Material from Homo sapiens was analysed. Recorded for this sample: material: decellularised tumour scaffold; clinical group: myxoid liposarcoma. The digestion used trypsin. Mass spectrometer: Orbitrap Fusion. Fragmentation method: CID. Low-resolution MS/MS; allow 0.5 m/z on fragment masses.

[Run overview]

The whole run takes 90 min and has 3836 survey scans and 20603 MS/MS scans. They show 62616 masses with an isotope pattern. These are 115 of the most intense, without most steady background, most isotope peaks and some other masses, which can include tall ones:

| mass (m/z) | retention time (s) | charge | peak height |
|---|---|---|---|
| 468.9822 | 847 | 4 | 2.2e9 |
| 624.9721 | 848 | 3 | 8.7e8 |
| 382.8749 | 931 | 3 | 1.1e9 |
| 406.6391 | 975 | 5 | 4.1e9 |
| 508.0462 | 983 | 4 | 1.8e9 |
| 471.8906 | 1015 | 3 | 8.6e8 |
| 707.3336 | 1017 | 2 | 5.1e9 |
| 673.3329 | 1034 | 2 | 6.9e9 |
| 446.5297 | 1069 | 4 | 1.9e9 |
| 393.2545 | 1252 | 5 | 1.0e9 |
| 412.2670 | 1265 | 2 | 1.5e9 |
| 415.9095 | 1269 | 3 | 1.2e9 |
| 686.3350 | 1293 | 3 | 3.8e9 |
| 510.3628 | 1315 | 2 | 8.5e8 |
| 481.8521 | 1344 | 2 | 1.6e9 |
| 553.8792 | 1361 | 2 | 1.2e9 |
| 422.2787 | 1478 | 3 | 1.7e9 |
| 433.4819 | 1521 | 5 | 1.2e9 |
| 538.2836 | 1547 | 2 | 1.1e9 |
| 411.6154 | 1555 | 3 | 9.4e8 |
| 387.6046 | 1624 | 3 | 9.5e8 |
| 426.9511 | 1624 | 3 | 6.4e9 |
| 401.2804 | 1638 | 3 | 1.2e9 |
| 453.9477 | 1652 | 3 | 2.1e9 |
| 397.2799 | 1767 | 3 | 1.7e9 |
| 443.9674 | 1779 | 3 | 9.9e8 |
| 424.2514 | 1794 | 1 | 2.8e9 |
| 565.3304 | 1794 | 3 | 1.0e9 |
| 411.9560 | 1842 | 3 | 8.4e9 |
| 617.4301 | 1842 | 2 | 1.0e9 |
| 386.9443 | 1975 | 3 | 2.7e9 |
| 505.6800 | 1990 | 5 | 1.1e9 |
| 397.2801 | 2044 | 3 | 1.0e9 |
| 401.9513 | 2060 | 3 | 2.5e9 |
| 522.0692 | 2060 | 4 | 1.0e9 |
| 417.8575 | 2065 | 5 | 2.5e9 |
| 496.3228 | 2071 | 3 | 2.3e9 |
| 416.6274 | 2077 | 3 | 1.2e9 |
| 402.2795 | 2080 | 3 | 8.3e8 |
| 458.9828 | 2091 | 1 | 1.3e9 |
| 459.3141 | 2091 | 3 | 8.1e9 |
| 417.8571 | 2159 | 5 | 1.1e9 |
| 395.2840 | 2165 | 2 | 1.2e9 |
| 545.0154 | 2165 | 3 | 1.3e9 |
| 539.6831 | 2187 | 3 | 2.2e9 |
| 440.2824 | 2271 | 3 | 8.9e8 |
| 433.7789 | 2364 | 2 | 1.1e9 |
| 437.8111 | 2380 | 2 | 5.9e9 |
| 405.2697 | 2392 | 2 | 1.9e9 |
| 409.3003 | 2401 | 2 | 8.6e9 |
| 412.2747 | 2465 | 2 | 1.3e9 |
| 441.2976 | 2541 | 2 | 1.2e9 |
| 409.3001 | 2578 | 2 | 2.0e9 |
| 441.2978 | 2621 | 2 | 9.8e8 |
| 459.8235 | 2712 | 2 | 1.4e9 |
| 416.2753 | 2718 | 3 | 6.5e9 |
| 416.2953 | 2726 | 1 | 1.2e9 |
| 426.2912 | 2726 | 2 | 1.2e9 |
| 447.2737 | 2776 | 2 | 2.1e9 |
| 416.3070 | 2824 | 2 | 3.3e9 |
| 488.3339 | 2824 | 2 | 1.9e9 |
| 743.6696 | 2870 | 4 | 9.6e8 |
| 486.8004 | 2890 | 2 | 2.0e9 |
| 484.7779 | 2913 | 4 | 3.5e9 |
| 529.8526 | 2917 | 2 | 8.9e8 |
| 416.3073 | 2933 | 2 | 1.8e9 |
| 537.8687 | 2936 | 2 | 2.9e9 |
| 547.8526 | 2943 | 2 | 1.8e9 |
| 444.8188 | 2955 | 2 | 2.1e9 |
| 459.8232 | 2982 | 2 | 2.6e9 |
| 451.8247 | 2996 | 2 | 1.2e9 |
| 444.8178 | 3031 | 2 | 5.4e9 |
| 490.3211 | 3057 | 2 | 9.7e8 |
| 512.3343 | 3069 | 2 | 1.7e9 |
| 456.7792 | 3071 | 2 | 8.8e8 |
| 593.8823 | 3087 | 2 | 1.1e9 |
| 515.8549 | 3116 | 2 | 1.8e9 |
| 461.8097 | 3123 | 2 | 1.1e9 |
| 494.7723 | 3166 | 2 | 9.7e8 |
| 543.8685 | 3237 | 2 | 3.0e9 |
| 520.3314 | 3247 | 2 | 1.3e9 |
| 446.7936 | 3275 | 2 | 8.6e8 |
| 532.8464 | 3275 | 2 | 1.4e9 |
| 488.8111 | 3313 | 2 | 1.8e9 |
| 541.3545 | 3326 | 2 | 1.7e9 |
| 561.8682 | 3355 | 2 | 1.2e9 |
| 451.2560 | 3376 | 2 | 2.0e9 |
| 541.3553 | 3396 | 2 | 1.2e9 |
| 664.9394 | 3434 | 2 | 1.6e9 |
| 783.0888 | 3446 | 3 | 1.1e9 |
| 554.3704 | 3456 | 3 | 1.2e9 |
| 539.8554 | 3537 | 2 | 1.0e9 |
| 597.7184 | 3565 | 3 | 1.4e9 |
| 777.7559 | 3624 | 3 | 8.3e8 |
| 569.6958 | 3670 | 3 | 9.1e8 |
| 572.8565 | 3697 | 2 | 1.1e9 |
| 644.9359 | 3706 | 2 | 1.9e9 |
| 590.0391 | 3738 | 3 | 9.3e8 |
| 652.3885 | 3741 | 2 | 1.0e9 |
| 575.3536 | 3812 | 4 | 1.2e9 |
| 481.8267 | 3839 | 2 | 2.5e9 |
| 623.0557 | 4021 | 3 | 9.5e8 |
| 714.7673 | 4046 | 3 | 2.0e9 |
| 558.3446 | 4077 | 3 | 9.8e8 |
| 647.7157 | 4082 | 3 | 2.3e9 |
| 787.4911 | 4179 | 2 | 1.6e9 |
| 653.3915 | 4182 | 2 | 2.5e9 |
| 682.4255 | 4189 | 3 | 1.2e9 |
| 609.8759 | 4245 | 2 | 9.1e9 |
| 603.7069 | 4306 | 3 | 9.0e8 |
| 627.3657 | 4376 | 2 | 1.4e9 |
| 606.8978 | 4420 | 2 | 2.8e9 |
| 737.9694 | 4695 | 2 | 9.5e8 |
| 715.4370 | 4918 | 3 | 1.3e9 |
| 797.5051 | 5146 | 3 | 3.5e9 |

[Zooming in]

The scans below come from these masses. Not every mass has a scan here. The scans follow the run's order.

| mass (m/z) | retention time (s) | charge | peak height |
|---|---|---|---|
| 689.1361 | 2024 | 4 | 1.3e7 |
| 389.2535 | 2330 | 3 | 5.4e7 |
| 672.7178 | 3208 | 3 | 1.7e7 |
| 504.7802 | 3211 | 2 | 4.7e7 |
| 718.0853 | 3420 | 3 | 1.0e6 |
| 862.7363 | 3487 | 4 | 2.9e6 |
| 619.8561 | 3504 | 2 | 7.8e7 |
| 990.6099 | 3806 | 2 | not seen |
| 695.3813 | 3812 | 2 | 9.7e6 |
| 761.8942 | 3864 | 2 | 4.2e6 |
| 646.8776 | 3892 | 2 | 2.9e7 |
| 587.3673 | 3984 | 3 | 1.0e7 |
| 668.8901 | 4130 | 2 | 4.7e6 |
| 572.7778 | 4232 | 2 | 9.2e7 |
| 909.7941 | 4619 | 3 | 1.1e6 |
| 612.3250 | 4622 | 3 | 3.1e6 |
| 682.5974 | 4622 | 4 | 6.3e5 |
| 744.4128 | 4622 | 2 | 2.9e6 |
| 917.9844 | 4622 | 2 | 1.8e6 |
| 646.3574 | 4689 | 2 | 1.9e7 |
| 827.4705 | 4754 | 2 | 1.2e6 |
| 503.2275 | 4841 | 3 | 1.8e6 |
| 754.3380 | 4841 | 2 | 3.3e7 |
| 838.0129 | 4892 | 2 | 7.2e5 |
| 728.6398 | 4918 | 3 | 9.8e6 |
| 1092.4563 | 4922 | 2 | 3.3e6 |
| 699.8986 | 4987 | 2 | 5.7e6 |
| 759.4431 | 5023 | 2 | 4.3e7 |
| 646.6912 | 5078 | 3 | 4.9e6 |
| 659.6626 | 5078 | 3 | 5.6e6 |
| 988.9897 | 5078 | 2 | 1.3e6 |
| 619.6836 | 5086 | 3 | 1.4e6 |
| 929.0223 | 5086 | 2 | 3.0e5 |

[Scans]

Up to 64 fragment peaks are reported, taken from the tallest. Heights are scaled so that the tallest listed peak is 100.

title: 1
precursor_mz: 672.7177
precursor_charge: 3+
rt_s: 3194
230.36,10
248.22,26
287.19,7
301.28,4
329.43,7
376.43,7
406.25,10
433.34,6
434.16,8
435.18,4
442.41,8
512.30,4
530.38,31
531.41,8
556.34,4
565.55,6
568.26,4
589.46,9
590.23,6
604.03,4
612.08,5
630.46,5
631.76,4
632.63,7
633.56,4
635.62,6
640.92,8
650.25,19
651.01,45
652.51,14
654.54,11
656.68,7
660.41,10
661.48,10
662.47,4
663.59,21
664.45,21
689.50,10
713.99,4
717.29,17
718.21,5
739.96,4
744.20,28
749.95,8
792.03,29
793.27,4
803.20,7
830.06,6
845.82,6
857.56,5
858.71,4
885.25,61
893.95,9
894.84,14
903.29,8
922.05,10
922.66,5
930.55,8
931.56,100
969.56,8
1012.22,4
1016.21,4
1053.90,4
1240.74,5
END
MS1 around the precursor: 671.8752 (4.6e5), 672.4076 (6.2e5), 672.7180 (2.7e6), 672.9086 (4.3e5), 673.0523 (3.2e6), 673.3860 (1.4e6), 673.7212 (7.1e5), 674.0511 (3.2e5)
Identified fragments: nothing assigned
Ranked matches: no peptide assigned

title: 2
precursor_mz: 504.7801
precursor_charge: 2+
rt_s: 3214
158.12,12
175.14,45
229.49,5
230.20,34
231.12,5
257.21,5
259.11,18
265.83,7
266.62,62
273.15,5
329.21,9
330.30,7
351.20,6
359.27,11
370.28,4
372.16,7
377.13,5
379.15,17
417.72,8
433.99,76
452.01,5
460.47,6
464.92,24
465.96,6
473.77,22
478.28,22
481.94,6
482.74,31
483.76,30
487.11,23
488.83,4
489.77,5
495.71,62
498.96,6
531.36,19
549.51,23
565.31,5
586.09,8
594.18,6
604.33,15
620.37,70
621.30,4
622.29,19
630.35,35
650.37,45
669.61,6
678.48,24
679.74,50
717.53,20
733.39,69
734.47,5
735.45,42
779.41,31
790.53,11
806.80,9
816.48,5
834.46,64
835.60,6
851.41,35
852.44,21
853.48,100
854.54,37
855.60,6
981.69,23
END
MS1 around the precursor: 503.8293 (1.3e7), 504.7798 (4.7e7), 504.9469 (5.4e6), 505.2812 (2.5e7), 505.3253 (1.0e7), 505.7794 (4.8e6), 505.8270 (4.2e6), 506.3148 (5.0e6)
Identified fragments: 175.14 [y1], 531.36 [y5], 630.35 [y6], 379.15 [b1], 478.28 [b2], 620.37 [b4], 733.39 [b5], 834.46 [b6], 158.12 [y1-NH3], 259.11 [y2-NH3], 372.16 [y3-NH3], 257.21 [y5-H2O++], 816.48 [b6-H2O], 351.20 [a1], 495.71 [precursor-H2O++], 621.30 [b4 isotope], 734.47 [b5 isotope], 835.60 [b6 isotope]
Ranked matches: {"(+229.16)-C(+45.99)VAALTR": "very high, 98%"}

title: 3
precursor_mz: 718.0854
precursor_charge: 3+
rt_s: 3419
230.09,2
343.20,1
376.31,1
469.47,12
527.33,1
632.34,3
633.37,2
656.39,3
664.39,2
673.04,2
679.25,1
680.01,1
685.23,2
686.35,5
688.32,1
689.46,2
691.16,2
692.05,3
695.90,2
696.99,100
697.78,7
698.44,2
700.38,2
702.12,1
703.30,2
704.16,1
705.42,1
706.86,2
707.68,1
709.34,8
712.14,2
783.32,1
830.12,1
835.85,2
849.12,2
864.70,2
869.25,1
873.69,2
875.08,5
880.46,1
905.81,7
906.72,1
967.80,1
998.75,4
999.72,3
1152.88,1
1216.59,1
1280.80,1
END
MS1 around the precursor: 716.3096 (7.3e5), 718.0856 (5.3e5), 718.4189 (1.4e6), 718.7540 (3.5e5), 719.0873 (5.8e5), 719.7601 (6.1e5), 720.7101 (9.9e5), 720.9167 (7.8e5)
Identified fragments: 469.47 [y4++], 632.34 [y8++], 689.46 [y9++], 905.81 [y13++], 712.14 [precursor-H2O+++]
Ranked matches: {"(+229.16)-ILATM(+15.99)NPGGDFGK(+229.16)K(+229.16)": "high, 90%"}

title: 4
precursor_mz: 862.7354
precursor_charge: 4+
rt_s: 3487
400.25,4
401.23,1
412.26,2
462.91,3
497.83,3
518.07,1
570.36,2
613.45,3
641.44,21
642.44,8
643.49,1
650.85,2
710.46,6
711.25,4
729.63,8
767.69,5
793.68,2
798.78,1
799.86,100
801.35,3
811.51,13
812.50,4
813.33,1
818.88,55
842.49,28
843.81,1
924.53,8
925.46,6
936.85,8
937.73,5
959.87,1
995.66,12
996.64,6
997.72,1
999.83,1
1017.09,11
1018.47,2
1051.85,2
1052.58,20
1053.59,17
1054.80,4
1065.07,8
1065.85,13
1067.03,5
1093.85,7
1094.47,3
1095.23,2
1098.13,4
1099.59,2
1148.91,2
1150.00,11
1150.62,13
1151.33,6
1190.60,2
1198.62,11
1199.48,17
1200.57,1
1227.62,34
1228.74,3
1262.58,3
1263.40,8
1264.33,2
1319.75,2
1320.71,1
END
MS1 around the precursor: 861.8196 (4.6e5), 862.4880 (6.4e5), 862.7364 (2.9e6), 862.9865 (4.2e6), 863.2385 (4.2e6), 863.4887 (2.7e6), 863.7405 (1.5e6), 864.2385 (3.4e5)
Identified fragments: nothing assigned
Ranked matches: no peptide assigned

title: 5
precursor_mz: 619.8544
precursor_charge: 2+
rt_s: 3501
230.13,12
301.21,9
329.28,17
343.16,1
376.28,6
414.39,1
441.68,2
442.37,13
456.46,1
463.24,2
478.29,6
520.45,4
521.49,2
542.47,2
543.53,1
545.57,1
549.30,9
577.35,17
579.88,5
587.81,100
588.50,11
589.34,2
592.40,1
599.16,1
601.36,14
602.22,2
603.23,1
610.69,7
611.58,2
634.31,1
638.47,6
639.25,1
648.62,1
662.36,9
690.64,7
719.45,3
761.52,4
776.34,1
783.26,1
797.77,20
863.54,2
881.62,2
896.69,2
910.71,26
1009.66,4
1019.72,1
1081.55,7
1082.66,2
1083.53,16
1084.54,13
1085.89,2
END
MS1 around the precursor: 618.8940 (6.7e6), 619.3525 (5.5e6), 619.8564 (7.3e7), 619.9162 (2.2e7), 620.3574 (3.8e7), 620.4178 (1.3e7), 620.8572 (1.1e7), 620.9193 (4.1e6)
Identified fragments: 376.28 [y1], 520.45 [y3], 577.35 [y4], 761.52 [y6], 329.28 [b1], 478.29 [b2], 549.30 [b3], 662.36 [b4], 719.45 [b5], 301.21 [a1], 521.49 [y3 isotope]
Ranked matches: {"(+229.16)-VC(+45.99)ALGGSK(+229.16)": "very high, 99%"}

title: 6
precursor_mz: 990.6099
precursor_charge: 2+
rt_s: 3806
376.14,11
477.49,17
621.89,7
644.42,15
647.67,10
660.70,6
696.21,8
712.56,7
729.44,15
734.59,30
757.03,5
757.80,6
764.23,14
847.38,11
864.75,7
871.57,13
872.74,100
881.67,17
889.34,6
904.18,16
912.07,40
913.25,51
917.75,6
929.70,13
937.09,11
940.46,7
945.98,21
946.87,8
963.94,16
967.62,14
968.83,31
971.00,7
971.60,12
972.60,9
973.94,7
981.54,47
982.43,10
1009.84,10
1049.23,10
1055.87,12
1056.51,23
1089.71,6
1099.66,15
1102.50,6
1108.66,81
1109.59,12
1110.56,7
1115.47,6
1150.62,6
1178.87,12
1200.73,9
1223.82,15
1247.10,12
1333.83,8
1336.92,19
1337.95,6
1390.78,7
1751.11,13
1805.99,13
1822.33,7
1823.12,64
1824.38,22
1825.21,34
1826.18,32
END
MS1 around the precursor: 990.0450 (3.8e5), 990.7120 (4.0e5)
Identified fragments: 376.14 [y1], 477.49 [y2], 647.67 [y4], 734.59 [y5], 881.67 [y6], 1009.84 [y7], 1108.66 [y8], 1223.82 [y9], 1336.92 [y10], 644.42 [b2], 757.80 [b3], 872.74 [b4], 971.60 [b5], 1099.66 [b6], 1247.10 [b7], 1333.83 [b8], 1390.78 [b9], 696.21 [b9++], 864.75 [y6-NH3], 981.54 [precursor-H2O++], 972.60 [b5 isotope], 1109.59 [y8 isotope], 1337.95 [y10 isotope]
Ranked matches: {"(+229.16)-GK(+229.16)LDVQFSGLTK(+229.16)": "very high, 99%"}

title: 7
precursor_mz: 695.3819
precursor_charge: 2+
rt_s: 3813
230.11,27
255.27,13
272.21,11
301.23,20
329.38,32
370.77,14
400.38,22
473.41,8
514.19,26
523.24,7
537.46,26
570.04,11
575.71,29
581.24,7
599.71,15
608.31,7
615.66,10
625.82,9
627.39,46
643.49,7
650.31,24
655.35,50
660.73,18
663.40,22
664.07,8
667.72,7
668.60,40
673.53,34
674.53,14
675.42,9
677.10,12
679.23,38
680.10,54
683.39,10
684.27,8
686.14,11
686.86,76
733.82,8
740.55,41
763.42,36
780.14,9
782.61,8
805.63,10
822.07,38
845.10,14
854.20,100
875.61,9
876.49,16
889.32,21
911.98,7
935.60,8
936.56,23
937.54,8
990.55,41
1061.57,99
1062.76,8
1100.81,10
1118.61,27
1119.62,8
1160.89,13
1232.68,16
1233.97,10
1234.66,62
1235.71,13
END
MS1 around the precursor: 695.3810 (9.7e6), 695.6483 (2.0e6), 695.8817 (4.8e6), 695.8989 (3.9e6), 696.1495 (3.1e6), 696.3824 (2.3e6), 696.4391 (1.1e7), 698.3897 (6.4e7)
Identified fragments: 272.21 [y2], 650.31 [y5], 763.42 [y6], 876.49 [y7], 990.55 [y8], 1061.57 [y9], 329.38 [b1], 627.39 [b4], 740.55 [b5], 1118.61 [b8], 255.27 [y2-NH3], 301.23 [a1], 400.38 [b2 or y3], 686.86 [precursor-H2O++], 1062.76 [y9 isotope], 1119.62 [b8 isotope]
Ranked matches: {"(+229.16)-VANIIC(+45.99)TQPR": "very high, 99%"}

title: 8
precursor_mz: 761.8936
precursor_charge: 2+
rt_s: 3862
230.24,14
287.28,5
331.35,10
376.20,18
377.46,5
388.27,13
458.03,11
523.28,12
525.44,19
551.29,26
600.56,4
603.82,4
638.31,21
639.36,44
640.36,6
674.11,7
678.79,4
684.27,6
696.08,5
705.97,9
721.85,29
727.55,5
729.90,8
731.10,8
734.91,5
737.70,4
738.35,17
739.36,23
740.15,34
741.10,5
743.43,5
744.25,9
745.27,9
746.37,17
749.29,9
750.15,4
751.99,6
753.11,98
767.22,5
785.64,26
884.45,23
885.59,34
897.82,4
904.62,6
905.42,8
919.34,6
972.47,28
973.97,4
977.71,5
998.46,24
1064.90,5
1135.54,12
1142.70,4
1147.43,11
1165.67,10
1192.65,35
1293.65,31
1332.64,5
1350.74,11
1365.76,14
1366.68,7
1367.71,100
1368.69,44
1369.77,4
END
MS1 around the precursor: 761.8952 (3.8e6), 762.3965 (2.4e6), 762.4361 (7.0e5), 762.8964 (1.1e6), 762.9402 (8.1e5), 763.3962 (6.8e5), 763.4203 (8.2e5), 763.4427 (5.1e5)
Identified fragments: 376.20 [y1], 525.44 [y2], 639.36 [y3], 738.35 [y4], 885.59 [y5], 972.47 [y6], 1135.54 [y7], 1192.65 [y8], 331.35 [b1], 388.27 [b2], 551.29 [b3], 638.31 [b4], 884.45 [b6], 998.46 [b7], 1147.43 [b8], 523.28 [a3], 753.11 [precursor-H2O++], 640.36 [y3 isotope]
Ranked matches: {"(+229.16)-TGYSFVNC(+45.99)K(+229.16)": "very high, 99%"}

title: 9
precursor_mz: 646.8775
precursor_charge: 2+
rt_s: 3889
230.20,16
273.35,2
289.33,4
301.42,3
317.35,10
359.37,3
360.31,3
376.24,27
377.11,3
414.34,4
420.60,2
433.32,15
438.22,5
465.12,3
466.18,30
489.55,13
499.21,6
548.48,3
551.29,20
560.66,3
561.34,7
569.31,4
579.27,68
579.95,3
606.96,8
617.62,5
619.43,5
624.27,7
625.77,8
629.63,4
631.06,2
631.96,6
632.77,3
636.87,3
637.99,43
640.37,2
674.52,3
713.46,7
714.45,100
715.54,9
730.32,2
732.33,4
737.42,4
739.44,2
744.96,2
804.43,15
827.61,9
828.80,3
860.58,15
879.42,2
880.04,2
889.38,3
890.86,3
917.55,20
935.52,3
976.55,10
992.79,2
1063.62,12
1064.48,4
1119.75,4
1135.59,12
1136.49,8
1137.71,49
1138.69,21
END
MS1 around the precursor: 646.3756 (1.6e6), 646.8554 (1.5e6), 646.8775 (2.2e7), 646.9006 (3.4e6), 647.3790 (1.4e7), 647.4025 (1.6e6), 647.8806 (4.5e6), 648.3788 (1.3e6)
Identified fragments: 376.24 [y1], 489.55 [y2], 714.45 [y4], 827.61 [y5], 414.34 [y5++], 976.55 [y6], 317.35 [b1], 466.18 [b2], 579.27 [b3], 804.43 [b5], 917.55 [b6], 561.34 [b3-H2O], 289.33 [a1], 438.22 [a2], 551.29 [a3], 637.99 [precursor-H2O++], 377.11 [y1 isotope], 715.54 [y4 isotope], 828.80 [y5 isotope]
Ranked matches: {"(+229.16)-SC(+45.99)LPQIK(+229.16)": "very high, 99%"}

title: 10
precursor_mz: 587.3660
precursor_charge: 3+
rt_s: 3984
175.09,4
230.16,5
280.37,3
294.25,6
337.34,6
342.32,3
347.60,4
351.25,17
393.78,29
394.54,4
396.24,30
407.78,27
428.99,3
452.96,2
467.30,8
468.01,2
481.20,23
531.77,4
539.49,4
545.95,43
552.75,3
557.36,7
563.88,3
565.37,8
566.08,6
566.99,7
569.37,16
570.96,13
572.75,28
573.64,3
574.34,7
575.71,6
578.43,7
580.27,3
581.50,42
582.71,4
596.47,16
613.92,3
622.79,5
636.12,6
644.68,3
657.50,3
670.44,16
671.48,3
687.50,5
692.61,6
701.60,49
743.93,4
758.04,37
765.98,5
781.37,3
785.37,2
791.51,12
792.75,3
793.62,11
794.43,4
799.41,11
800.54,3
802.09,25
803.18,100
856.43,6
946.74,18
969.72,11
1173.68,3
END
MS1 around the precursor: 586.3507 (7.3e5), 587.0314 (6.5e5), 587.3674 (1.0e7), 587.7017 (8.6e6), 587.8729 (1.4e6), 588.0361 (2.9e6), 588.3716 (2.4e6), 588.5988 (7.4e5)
Identified fragments: 175.09 [y1], 569.37 [y5], 670.44 [y6], 799.41 [y7], 946.74 [y8], 294.25 [b1++], 351.25 [b2++], 407.78 [b3++], 481.20 [b4++], 545.95 [b5++], 596.47 [b6++], 758.04 [b9++], 793.62 [b10++], 701.60 [b8++ or b2], 581.50 [precursor-H2O+++], 671.48 [y6 isotope], 800.54 [y7 isotope]
Ranked matches: {"(+229.16)-K(+229.16)NLFETPILAR": "very high, 99%"}

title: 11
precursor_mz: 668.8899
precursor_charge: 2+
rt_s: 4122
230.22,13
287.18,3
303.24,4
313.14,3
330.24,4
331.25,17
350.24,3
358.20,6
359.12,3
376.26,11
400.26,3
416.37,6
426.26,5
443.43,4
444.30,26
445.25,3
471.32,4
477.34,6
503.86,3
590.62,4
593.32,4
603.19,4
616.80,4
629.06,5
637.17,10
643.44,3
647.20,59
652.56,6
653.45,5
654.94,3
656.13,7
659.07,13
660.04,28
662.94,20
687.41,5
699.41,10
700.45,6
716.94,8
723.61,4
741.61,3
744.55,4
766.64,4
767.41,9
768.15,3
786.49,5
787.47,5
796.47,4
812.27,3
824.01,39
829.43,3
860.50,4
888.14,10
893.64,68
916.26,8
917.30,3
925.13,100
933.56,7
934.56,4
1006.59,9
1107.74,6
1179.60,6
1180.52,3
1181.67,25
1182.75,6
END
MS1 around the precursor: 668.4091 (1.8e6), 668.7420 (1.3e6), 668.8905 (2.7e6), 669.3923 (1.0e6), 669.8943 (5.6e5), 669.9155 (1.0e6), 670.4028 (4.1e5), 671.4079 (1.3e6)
Identified fragments: 376.26 [y1], 477.34 [y2], 647.20 [y4], 796.47 [y5], 893.64 [y6], 1006.59 [y7], 503.86 [y7++], 331.25 [b1], 444.30 [b2], 860.50 [b6], 358.20 [y1-H2O], 426.26 [b2-H2O], 303.24 [a1], 416.37 [a2], 933.56 [a7], 660.04 [precursor-H2O++], 445.25 [b2 isotope]
Ranked matches: {"(+229.16)-TLPC(+45.99)GLTK(+229.16)": "very high, 99%"}

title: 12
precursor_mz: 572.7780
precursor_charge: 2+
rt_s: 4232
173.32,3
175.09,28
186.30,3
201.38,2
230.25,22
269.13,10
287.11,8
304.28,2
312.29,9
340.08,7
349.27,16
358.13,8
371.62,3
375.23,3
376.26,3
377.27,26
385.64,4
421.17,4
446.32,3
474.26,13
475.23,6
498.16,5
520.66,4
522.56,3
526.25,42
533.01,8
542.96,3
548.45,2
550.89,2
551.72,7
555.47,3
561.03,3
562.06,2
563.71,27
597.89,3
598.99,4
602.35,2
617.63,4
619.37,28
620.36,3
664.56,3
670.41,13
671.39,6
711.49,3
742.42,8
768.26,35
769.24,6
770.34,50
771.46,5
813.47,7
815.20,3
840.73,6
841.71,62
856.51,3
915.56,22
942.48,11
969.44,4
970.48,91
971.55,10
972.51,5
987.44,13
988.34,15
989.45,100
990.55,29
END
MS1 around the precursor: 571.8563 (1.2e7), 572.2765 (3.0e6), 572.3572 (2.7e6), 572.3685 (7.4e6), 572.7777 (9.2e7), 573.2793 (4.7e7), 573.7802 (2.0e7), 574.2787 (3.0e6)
Identified fragments: 175.09 [y1], 304.28 [y2], 375.23 [y3], 619.37 [y5], 768.26 [y6], 377.27 [b1], 526.25 [b2], 770.34 [b4], 970.48 [b6], 287.11 [y2-NH3], 358.13 [y3-NH3], 602.35 [y5-NH3], 349.27 [a1], 742.42 [a4], 813.47 [a5], 942.48 [a6], 563.71 [precursor-H2O++], 620.36 [y5 isotope], 769.24 [y6 isotope], 771.46 [b4 isotope], 971.55 [b6 isotope]
Ranked matches: {"(+229.16)-FC(+45.99)PFAER": "very high, 99%"}

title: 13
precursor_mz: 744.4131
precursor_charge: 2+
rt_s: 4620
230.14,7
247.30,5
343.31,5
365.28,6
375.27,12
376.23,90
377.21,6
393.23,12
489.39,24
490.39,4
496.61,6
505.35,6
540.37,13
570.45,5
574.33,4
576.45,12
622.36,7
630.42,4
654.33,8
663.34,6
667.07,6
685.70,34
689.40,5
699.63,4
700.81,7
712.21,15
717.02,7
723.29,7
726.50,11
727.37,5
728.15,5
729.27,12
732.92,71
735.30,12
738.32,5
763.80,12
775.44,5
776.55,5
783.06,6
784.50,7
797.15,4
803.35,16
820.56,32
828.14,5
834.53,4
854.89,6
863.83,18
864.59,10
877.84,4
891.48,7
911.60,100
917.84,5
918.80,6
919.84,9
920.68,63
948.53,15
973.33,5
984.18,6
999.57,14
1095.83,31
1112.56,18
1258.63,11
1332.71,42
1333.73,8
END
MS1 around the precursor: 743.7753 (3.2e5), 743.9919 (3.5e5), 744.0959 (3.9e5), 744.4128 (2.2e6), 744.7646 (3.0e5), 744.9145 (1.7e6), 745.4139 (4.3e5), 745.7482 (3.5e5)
Identified fragments: 376.23 [y1], 489.39 [y2], 685.70 [y4], 343.31 [y4++], 834.53 [y5], 891.48 [y6], 948.53 [y7], 1095.83 [y8], 393.23 [b1], 540.37 [b2], 654.33 [b4], 803.35 [b5], 999.57 [b7], 1112.56 [b8], 570.45 [y3-H2O], 365.28 [a1], 775.44 [a5], 735.30 [precursor-H2O++], 377.21 [y1 isotope], 490.39 [y2 isotope]
Ranked matches: {"(+229.16)-YFGGC(+45.99)PVIK(+229.16)": "very high, 99%"}

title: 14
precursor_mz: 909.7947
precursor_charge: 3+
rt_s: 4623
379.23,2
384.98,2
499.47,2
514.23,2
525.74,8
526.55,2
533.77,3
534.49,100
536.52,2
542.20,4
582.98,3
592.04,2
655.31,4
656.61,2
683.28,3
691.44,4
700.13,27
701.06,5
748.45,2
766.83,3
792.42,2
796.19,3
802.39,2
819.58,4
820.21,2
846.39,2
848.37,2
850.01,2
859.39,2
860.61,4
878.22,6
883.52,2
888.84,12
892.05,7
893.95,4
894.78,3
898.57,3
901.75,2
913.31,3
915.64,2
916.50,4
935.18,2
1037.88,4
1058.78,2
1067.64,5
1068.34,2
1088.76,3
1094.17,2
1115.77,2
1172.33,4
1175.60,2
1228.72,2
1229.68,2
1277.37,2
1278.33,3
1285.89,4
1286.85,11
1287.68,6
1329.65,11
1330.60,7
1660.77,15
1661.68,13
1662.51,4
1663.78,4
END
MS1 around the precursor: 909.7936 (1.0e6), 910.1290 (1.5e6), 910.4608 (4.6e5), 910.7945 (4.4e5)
Identified fragments: 1067.64 [y7], 534.49 [y7++], 700.13 [y10++], 850.01 [y13++], 379.23 [b1], 542.20 [b2], 655.31 [b3], 802.39 [b4], 859.39 [b5], 916.50 [b6], 1329.65 [b10], 1660.77 [b13], 1172.33 [b17++], 1228.72 [b18++], 1277.37 [b19++], 514.23 [a2], 1330.60 [b10 isotope], 1661.68 [b13 isotope]
Ranked matches: {"(+229.16)-C(+45.99)YLFGGLANDSEDPK(+229.16)NNIPR": "very high, 99%"}

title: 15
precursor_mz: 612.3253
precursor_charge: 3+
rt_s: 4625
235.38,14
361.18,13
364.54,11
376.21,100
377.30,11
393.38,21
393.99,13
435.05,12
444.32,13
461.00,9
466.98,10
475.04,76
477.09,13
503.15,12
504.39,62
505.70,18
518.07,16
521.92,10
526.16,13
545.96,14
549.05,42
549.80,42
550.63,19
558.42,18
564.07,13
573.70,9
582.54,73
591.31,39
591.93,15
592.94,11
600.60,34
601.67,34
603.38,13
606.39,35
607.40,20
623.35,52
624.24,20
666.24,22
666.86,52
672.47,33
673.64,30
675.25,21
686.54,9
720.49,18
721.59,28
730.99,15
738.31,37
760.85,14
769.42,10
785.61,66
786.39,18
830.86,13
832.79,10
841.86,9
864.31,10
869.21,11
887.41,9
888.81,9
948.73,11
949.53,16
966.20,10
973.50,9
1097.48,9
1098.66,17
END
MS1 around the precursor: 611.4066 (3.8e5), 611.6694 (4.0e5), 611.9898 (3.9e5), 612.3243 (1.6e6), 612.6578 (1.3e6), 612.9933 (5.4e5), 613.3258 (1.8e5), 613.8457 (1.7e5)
Identified fragments: 376.21 [y1], 504.39 [y2], 591.31 [y3], 738.31 [y4], 887.41 [y5], 444.32 [y5++], 526.16 [y6++], 582.54 [y7++], 672.47 [b5], 785.61 [b6], 393.38 [b6++], 948.73 [b7], 475.04 [b7++], 1097.48 [b8], 549.05 [b8++], 666.24 [b10++], 720.49 [y4-H2O], 606.39 [precursor-H2O+++], 377.30 [y1 isotope]
Ranked matches: {"(+229.16)-GQSGIIYC(+45.99)FSQK(+229.16)": "very high, 99%"}

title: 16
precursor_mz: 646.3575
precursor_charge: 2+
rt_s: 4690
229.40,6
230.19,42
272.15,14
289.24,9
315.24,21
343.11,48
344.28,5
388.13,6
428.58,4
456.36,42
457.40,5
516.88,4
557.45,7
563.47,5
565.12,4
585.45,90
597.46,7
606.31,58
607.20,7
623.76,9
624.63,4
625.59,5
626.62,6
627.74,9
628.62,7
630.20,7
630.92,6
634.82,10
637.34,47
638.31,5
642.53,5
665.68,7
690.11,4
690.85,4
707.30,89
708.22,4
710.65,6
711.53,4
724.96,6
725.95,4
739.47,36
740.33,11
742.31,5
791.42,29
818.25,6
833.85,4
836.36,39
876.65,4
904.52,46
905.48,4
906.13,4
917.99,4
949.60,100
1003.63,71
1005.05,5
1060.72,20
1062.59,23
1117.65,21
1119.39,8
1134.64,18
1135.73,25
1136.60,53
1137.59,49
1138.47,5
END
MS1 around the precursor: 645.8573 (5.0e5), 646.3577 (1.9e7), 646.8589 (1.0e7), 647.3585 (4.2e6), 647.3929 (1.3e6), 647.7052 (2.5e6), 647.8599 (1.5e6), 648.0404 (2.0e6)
Identified fragments: 289.24 [y3], 388.13 [y4], 707.30 [y7], 836.36 [y8], 949.60 [y9], 456.36 [b2], 585.45 [b3], 642.53 [b4], 791.42 [b5], 904.52 [b6], 1003.63 [b7], 1060.72 [b8], 1117.65 [b9], 272.15 [y3-NH3], 315.24 [a1], 557.45 [a3], 637.34 [precursor-H2O++], 457.40 [b2 isotope], 708.22 [y7 isotope], 905.48 [b6 isotope]
Ranked matches: {"(+229.16)-LLEGC(+45.99)LVGGR": "very high, 99%"}

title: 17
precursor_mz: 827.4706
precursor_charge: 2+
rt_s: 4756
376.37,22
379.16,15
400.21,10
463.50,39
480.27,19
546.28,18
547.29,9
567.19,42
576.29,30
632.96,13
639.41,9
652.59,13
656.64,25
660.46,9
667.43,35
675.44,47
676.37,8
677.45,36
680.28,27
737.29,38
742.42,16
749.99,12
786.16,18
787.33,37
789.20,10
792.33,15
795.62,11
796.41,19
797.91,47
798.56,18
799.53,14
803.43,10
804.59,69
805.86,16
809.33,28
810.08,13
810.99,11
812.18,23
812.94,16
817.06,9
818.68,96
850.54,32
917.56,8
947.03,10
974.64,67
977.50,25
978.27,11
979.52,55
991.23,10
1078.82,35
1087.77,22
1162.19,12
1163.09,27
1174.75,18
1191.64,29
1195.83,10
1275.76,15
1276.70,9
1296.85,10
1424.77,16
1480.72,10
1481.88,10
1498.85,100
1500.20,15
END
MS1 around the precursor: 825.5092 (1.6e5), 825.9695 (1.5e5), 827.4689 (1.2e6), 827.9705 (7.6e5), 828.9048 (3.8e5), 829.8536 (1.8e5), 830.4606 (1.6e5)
Identified fragments: 376.37 [y1], 463.50 [y2], 576.29 [y3], 675.44 [y4], 804.59 [y5], 917.56 [y6], 974.64 [y7], 1087.77 [y8], 1174.75 [y9], 1275.76 [y10], 379.16 [b1], 480.27 [b2], 567.19 [b3], 680.28 [b4], 737.29 [b5], 850.54 [b6], 979.52 [b7], 1078.82 [b8], 1191.64 [b9], 818.68 [precursor-H2O++], 676.37 [y4 isotope], 1276.70 [y10 isotope]
Ranked matches: {"(+229.16)-C(+45.99)TSLGIEVLSK(+229.16)": "very high, 99%"}

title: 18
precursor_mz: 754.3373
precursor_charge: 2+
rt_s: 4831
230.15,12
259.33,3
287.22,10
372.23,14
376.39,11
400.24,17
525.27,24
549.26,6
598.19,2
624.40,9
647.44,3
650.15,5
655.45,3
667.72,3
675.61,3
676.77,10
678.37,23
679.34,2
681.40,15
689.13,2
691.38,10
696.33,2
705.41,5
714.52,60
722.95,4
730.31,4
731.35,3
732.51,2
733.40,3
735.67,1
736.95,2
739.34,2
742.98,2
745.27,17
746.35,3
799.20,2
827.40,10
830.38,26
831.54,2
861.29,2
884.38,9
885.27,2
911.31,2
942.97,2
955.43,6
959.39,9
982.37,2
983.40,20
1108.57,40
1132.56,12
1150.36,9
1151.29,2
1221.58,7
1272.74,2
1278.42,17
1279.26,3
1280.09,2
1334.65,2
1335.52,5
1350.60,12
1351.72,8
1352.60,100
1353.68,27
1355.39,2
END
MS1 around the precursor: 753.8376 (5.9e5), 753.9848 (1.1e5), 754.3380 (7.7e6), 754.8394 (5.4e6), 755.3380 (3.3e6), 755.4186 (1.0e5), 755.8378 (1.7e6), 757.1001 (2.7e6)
Identified fragments: 376.39 [y1], 525.27 [y2], 624.40 [y3], 681.40 [y4], 830.38 [y5], 959.39 [y6], 1108.57 [y7], 1221.58 [y8], 287.22 [b1], 400.24 [b2], 549.26 [b3], 678.37 [b4], 827.40 [b5], 884.38 [b6], 983.40 [b7], 1132.56 [b8], 259.33 [a1], 372.23 [a2], 955.43 [a7], 745.27 [precursor-H2O++], 679.34 [b4 isotope], 831.54 [y5 isotope], 885.27 [b6 isotope]
Ranked matches: {"(+229.16)-GIC(+45.99)EC(+45.99)GVC(+45.99)K(+229.16)": "very high, 99%"}

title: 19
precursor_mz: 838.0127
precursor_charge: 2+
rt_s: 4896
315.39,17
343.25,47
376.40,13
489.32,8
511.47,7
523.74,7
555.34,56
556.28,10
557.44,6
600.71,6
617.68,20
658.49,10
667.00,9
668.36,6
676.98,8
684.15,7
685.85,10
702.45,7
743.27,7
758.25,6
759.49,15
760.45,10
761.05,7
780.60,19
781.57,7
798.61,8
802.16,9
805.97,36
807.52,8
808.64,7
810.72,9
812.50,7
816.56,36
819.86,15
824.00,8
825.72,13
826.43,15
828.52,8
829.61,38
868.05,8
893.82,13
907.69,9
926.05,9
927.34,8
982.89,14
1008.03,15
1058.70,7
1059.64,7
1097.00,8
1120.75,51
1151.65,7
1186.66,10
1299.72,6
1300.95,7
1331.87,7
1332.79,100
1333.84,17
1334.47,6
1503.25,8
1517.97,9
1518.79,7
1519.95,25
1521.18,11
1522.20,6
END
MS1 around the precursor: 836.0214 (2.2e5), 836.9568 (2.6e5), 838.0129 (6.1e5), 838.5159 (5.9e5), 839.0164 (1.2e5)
Identified fragments: 376.40 [y1], 489.32 [y2], 617.68 [y3], 780.60 [y4], 893.82 [y5], 1120.75 [y7], 1332.79 [y9], 667.00 [y9++], 343.25 [b1], 555.34 [b3], 668.36 [b4], 1058.70 [b7], 1186.66 [b8], 1299.72 [b9], 315.39 [a1], 556.28 [b3 isotope], 781.57 [y4 isotope], 1333.84 [y9 isotope]
Ranked matches: {"(+229.16)-LPDINIYQLK(+229.16)": "very high, 99%"}

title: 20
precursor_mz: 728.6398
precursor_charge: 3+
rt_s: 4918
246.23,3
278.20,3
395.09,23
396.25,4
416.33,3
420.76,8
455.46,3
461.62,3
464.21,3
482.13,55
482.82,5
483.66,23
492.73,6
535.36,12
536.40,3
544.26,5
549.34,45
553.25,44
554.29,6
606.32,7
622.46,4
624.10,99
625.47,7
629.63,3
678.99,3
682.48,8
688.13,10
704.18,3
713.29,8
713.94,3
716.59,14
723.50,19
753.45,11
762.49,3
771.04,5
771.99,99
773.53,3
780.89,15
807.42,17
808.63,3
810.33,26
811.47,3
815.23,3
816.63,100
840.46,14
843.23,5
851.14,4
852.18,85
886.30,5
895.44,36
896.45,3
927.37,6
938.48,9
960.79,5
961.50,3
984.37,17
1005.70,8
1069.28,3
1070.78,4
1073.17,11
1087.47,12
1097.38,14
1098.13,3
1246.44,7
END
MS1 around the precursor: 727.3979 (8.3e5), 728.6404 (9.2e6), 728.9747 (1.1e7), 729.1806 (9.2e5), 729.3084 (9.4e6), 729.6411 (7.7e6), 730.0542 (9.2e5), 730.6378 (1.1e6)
Identified fragments: 246.23 [y2], 395.09 [y3], 482.13 [y4], 553.25 [y5], 723.50 [y7], 810.33 [y8], 938.48 [y9], 1087.47 [y10], 544.26 [y10++], 716.59 [y14++], 682.48 [b4], 753.45 [b5], 840.46 [b6], 927.37 [b7], 984.37 [b8], 1097.38 [b9], 549.34 [b9++], 1246.44 [b10], 688.13 [b11++], 780.89 [b13++], 816.63 [b14++], 852.18 [b15++], 895.44 [b16++], 606.32 [y6-H2O], 771.99 [b13-H2O++], 807.42 [b14-H2O++], 624.10 [y6 or b10++], 396.25 [y3 isotope], 554.29 [y5 isotope], 811.47 [y8 isotope]
Ranked matches: {"(+229.16)-C(+45.99)GVM(+15.99)ASSGLC(+45.99)QSVAASC(+45.99)AR": "very high, 99%"}

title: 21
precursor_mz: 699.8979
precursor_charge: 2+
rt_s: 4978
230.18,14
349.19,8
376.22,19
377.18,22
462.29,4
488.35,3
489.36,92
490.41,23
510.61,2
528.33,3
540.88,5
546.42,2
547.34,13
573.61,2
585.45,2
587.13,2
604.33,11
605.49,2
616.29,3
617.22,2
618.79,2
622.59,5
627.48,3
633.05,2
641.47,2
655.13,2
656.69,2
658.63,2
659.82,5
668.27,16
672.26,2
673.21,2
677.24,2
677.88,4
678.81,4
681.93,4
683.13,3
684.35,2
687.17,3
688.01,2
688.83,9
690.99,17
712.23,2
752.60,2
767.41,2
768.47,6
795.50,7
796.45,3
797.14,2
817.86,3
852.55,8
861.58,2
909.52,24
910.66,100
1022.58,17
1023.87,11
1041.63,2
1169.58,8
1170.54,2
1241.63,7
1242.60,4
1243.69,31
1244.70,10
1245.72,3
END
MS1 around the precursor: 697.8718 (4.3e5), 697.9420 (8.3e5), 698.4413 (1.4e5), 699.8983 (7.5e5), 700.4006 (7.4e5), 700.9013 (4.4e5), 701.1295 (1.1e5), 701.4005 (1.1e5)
Identified fragments: 376.22 [y1], 489.36 [y2], 604.33 [y3], 852.55 [y5], 909.52 [y6], 1022.58 [y7], 377.18 [b1], 547.34 [b3], 795.50 [b5], 910.66 [b6], 349.19 [a1], 462.29 [a2], 690.99 [precursor-H2O++], 605.49 [y3 isotope], 796.45 [b5 isotope]
Ranked matches: {"(+229.16)-FLGC(+45.99)VDIK(+229.16)": "very high, 99%"}

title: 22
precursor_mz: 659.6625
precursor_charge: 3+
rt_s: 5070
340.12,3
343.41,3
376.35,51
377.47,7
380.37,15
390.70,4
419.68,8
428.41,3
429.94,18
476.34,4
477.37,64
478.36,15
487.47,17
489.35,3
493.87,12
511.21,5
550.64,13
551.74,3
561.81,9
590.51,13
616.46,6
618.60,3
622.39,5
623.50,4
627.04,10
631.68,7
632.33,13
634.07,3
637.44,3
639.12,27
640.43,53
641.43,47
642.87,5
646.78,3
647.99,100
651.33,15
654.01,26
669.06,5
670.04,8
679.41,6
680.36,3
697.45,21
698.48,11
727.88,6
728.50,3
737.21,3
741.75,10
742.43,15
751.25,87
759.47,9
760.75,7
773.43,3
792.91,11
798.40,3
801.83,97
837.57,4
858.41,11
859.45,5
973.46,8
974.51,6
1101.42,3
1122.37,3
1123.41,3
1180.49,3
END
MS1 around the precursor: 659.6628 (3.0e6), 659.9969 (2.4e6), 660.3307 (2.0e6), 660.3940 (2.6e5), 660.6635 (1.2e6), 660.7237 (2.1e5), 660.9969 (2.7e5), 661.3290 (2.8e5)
Identified fragments: 376.35 [y1], 477.37 [y2], 640.43 [y3], 697.45 [y4], 798.40 [y5], 428.41 [y6++], 343.41 [b1], 759.47 [b5], 380.37 [b5++], 858.41 [b6], 429.94 [b6++], 973.46 [b7], 487.47 [b7++], 561.81 [b8++], 590.51 [b9++], 751.25 [b12++], 801.83 [b13++], 622.39 [y3-H2O], 679.41 [y4-H2O], 837.57 [y6-H2O], 493.87 [y7-H2O++], 654.01 [precursor-H2O+++], 377.47 [y1 isotope], 478.36 [y2 isotope], 680.36 [y4-H2O isotope], 698.48 [y4 isotope], 859.45 [b6 isotope], 974.51 [b7 isotope]
Ranked matches: {"(+229.16)-LPAC(+45.99)VVDC(+45.99)GTGYTK(+229.16)": "very high, 99%"}

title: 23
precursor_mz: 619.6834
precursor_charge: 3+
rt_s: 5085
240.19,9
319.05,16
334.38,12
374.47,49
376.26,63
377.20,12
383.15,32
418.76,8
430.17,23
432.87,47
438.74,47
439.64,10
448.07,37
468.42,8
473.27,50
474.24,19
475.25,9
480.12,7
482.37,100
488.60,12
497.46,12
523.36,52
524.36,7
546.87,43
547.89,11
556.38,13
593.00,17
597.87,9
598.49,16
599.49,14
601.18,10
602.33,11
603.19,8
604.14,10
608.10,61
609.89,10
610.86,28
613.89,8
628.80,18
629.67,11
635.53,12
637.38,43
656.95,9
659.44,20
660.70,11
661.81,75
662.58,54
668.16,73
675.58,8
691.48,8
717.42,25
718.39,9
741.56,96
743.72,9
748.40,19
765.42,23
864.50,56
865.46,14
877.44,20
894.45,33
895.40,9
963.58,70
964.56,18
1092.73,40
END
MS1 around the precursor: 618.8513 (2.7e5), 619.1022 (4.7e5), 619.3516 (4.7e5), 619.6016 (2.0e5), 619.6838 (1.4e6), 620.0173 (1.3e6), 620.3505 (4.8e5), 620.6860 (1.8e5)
Identified fragments: 376.26 [y1], 523.36 [y2], 637.38 [y3], 765.42 [y4], 894.45 [y5], 448.07 [y5++], 497.46 [y6++], 717.42 [b4], 864.50 [b5], 432.87 [b5++], 963.58 [b6], 482.37 [b6++], 1092.73 [b7], 546.87 [b7++], 610.86 [b8++], 668.16 [b9++], 741.56 [b10++], 748.40 [y4-NH3], 877.44 [y5-NH3], 473.27 [b6-H2O++], 613.89 [precursor-H2O+++], 377.20 [y1 isotope], 524.36 [y2 isotope], 718.39 [b4 isotope], 865.46 [b5 isotope], 895.40 [y5 isotope], 964.56 [b6 isotope]
Ranked matches: {"(+229.16)-LLFNFVEQNM(+15.99)K(+229.16)": "very high, 99%"}

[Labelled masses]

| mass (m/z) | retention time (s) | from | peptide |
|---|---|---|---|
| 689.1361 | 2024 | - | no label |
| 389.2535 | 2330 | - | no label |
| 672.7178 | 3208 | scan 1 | no label |
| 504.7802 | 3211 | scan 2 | (+229.16)-C(+45.99)VAALTR |
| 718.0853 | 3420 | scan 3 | (+229.16)-ILATM(+15.99)NPGGDFGK(+229.16)K(+229.16) |
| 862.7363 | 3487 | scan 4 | no label |
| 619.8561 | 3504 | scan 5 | (+229.16)-VC(+45.99)ALGGSK(+229.16) |
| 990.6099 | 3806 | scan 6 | (+229.16)-GK(+229.16)LDVQFSGLTK(+229.16) |
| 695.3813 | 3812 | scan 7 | (+229.16)-VANIIC(+45.99)TQPR |
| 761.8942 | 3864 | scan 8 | (+229.16)-TGYSFVNC(+45.99)K(+229.16) |
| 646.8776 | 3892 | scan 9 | (+229.16)-SC(+45.99)LPQIK(+229.16) |
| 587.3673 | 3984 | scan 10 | (+229.16)-K(+229.16)NLFETPILAR |
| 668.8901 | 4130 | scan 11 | (+229.16)-TLPC(+45.99)GLTK(+229.16) |
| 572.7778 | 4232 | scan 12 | (+229.16)-FC(+45.99)PFAER |
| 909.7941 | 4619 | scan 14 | (+229.16)-C(+45.99)YLFGGLANDSEDPK(+229.16)NNIPR |
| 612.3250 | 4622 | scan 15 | (+229.16)-GQSGIIYC(+45.99)FSQK(+229.16) |
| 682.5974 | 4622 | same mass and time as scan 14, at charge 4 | (+229.16)-C(+45.99)YLFGGLANDSEDPK(+229.16)NNIPR |
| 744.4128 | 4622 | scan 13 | (+229.16)-YFGGC(+45.99)PVIK(+229.16) |
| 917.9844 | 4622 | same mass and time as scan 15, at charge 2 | (+229.16)-GQSGIIYC(+45.99)FSQK(+229.16) |
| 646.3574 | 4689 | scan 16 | (+229.16)-LLEGC(+45.99)LVGGR |
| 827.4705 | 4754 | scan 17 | (+229.16)-C(+45.99)TSLGIEVLSK(+229.16) |
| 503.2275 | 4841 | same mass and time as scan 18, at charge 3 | (+229.16)-GIC(+45.99)EC(+45.99)GVC(+45.99)K(+229.16) |
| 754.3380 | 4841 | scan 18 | (+229.16)-GIC(+45.99)EC(+45.99)GVC(+45.99)K(+229.16) |
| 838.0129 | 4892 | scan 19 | (+229.16)-LPDINIYQLK(+229.16) |
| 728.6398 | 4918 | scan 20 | (+229.16)-C(+45.99)GVM(+15.99)ASSGLC(+45.99)QSVAASC(+45.99)AR |
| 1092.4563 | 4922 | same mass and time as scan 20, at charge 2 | (+229.16)-C(+45.99)GVM(+15.99)ASSGLC(+45.99)QSVAASC(+45.99)AR |
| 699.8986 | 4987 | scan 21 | (+229.16)-FLGC(+45.99)VDIK(+229.16) |
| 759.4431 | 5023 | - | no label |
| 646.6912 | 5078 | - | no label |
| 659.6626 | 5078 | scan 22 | (+229.16)-LPAC(+45.99)VVDC(+45.99)GTGYTK(+229.16) |
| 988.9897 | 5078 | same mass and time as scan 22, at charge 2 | (+229.16)-LPAC(+45.99)VVDC(+45.99)GTGYTK(+229.16) |
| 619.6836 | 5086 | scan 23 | (+229.16)-LLFNFVEQNM(+15.99)K(+229.16) |
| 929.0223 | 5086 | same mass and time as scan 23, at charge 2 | (+229.16)-LLFNFVEQNM(+15.99)K(+229.16) |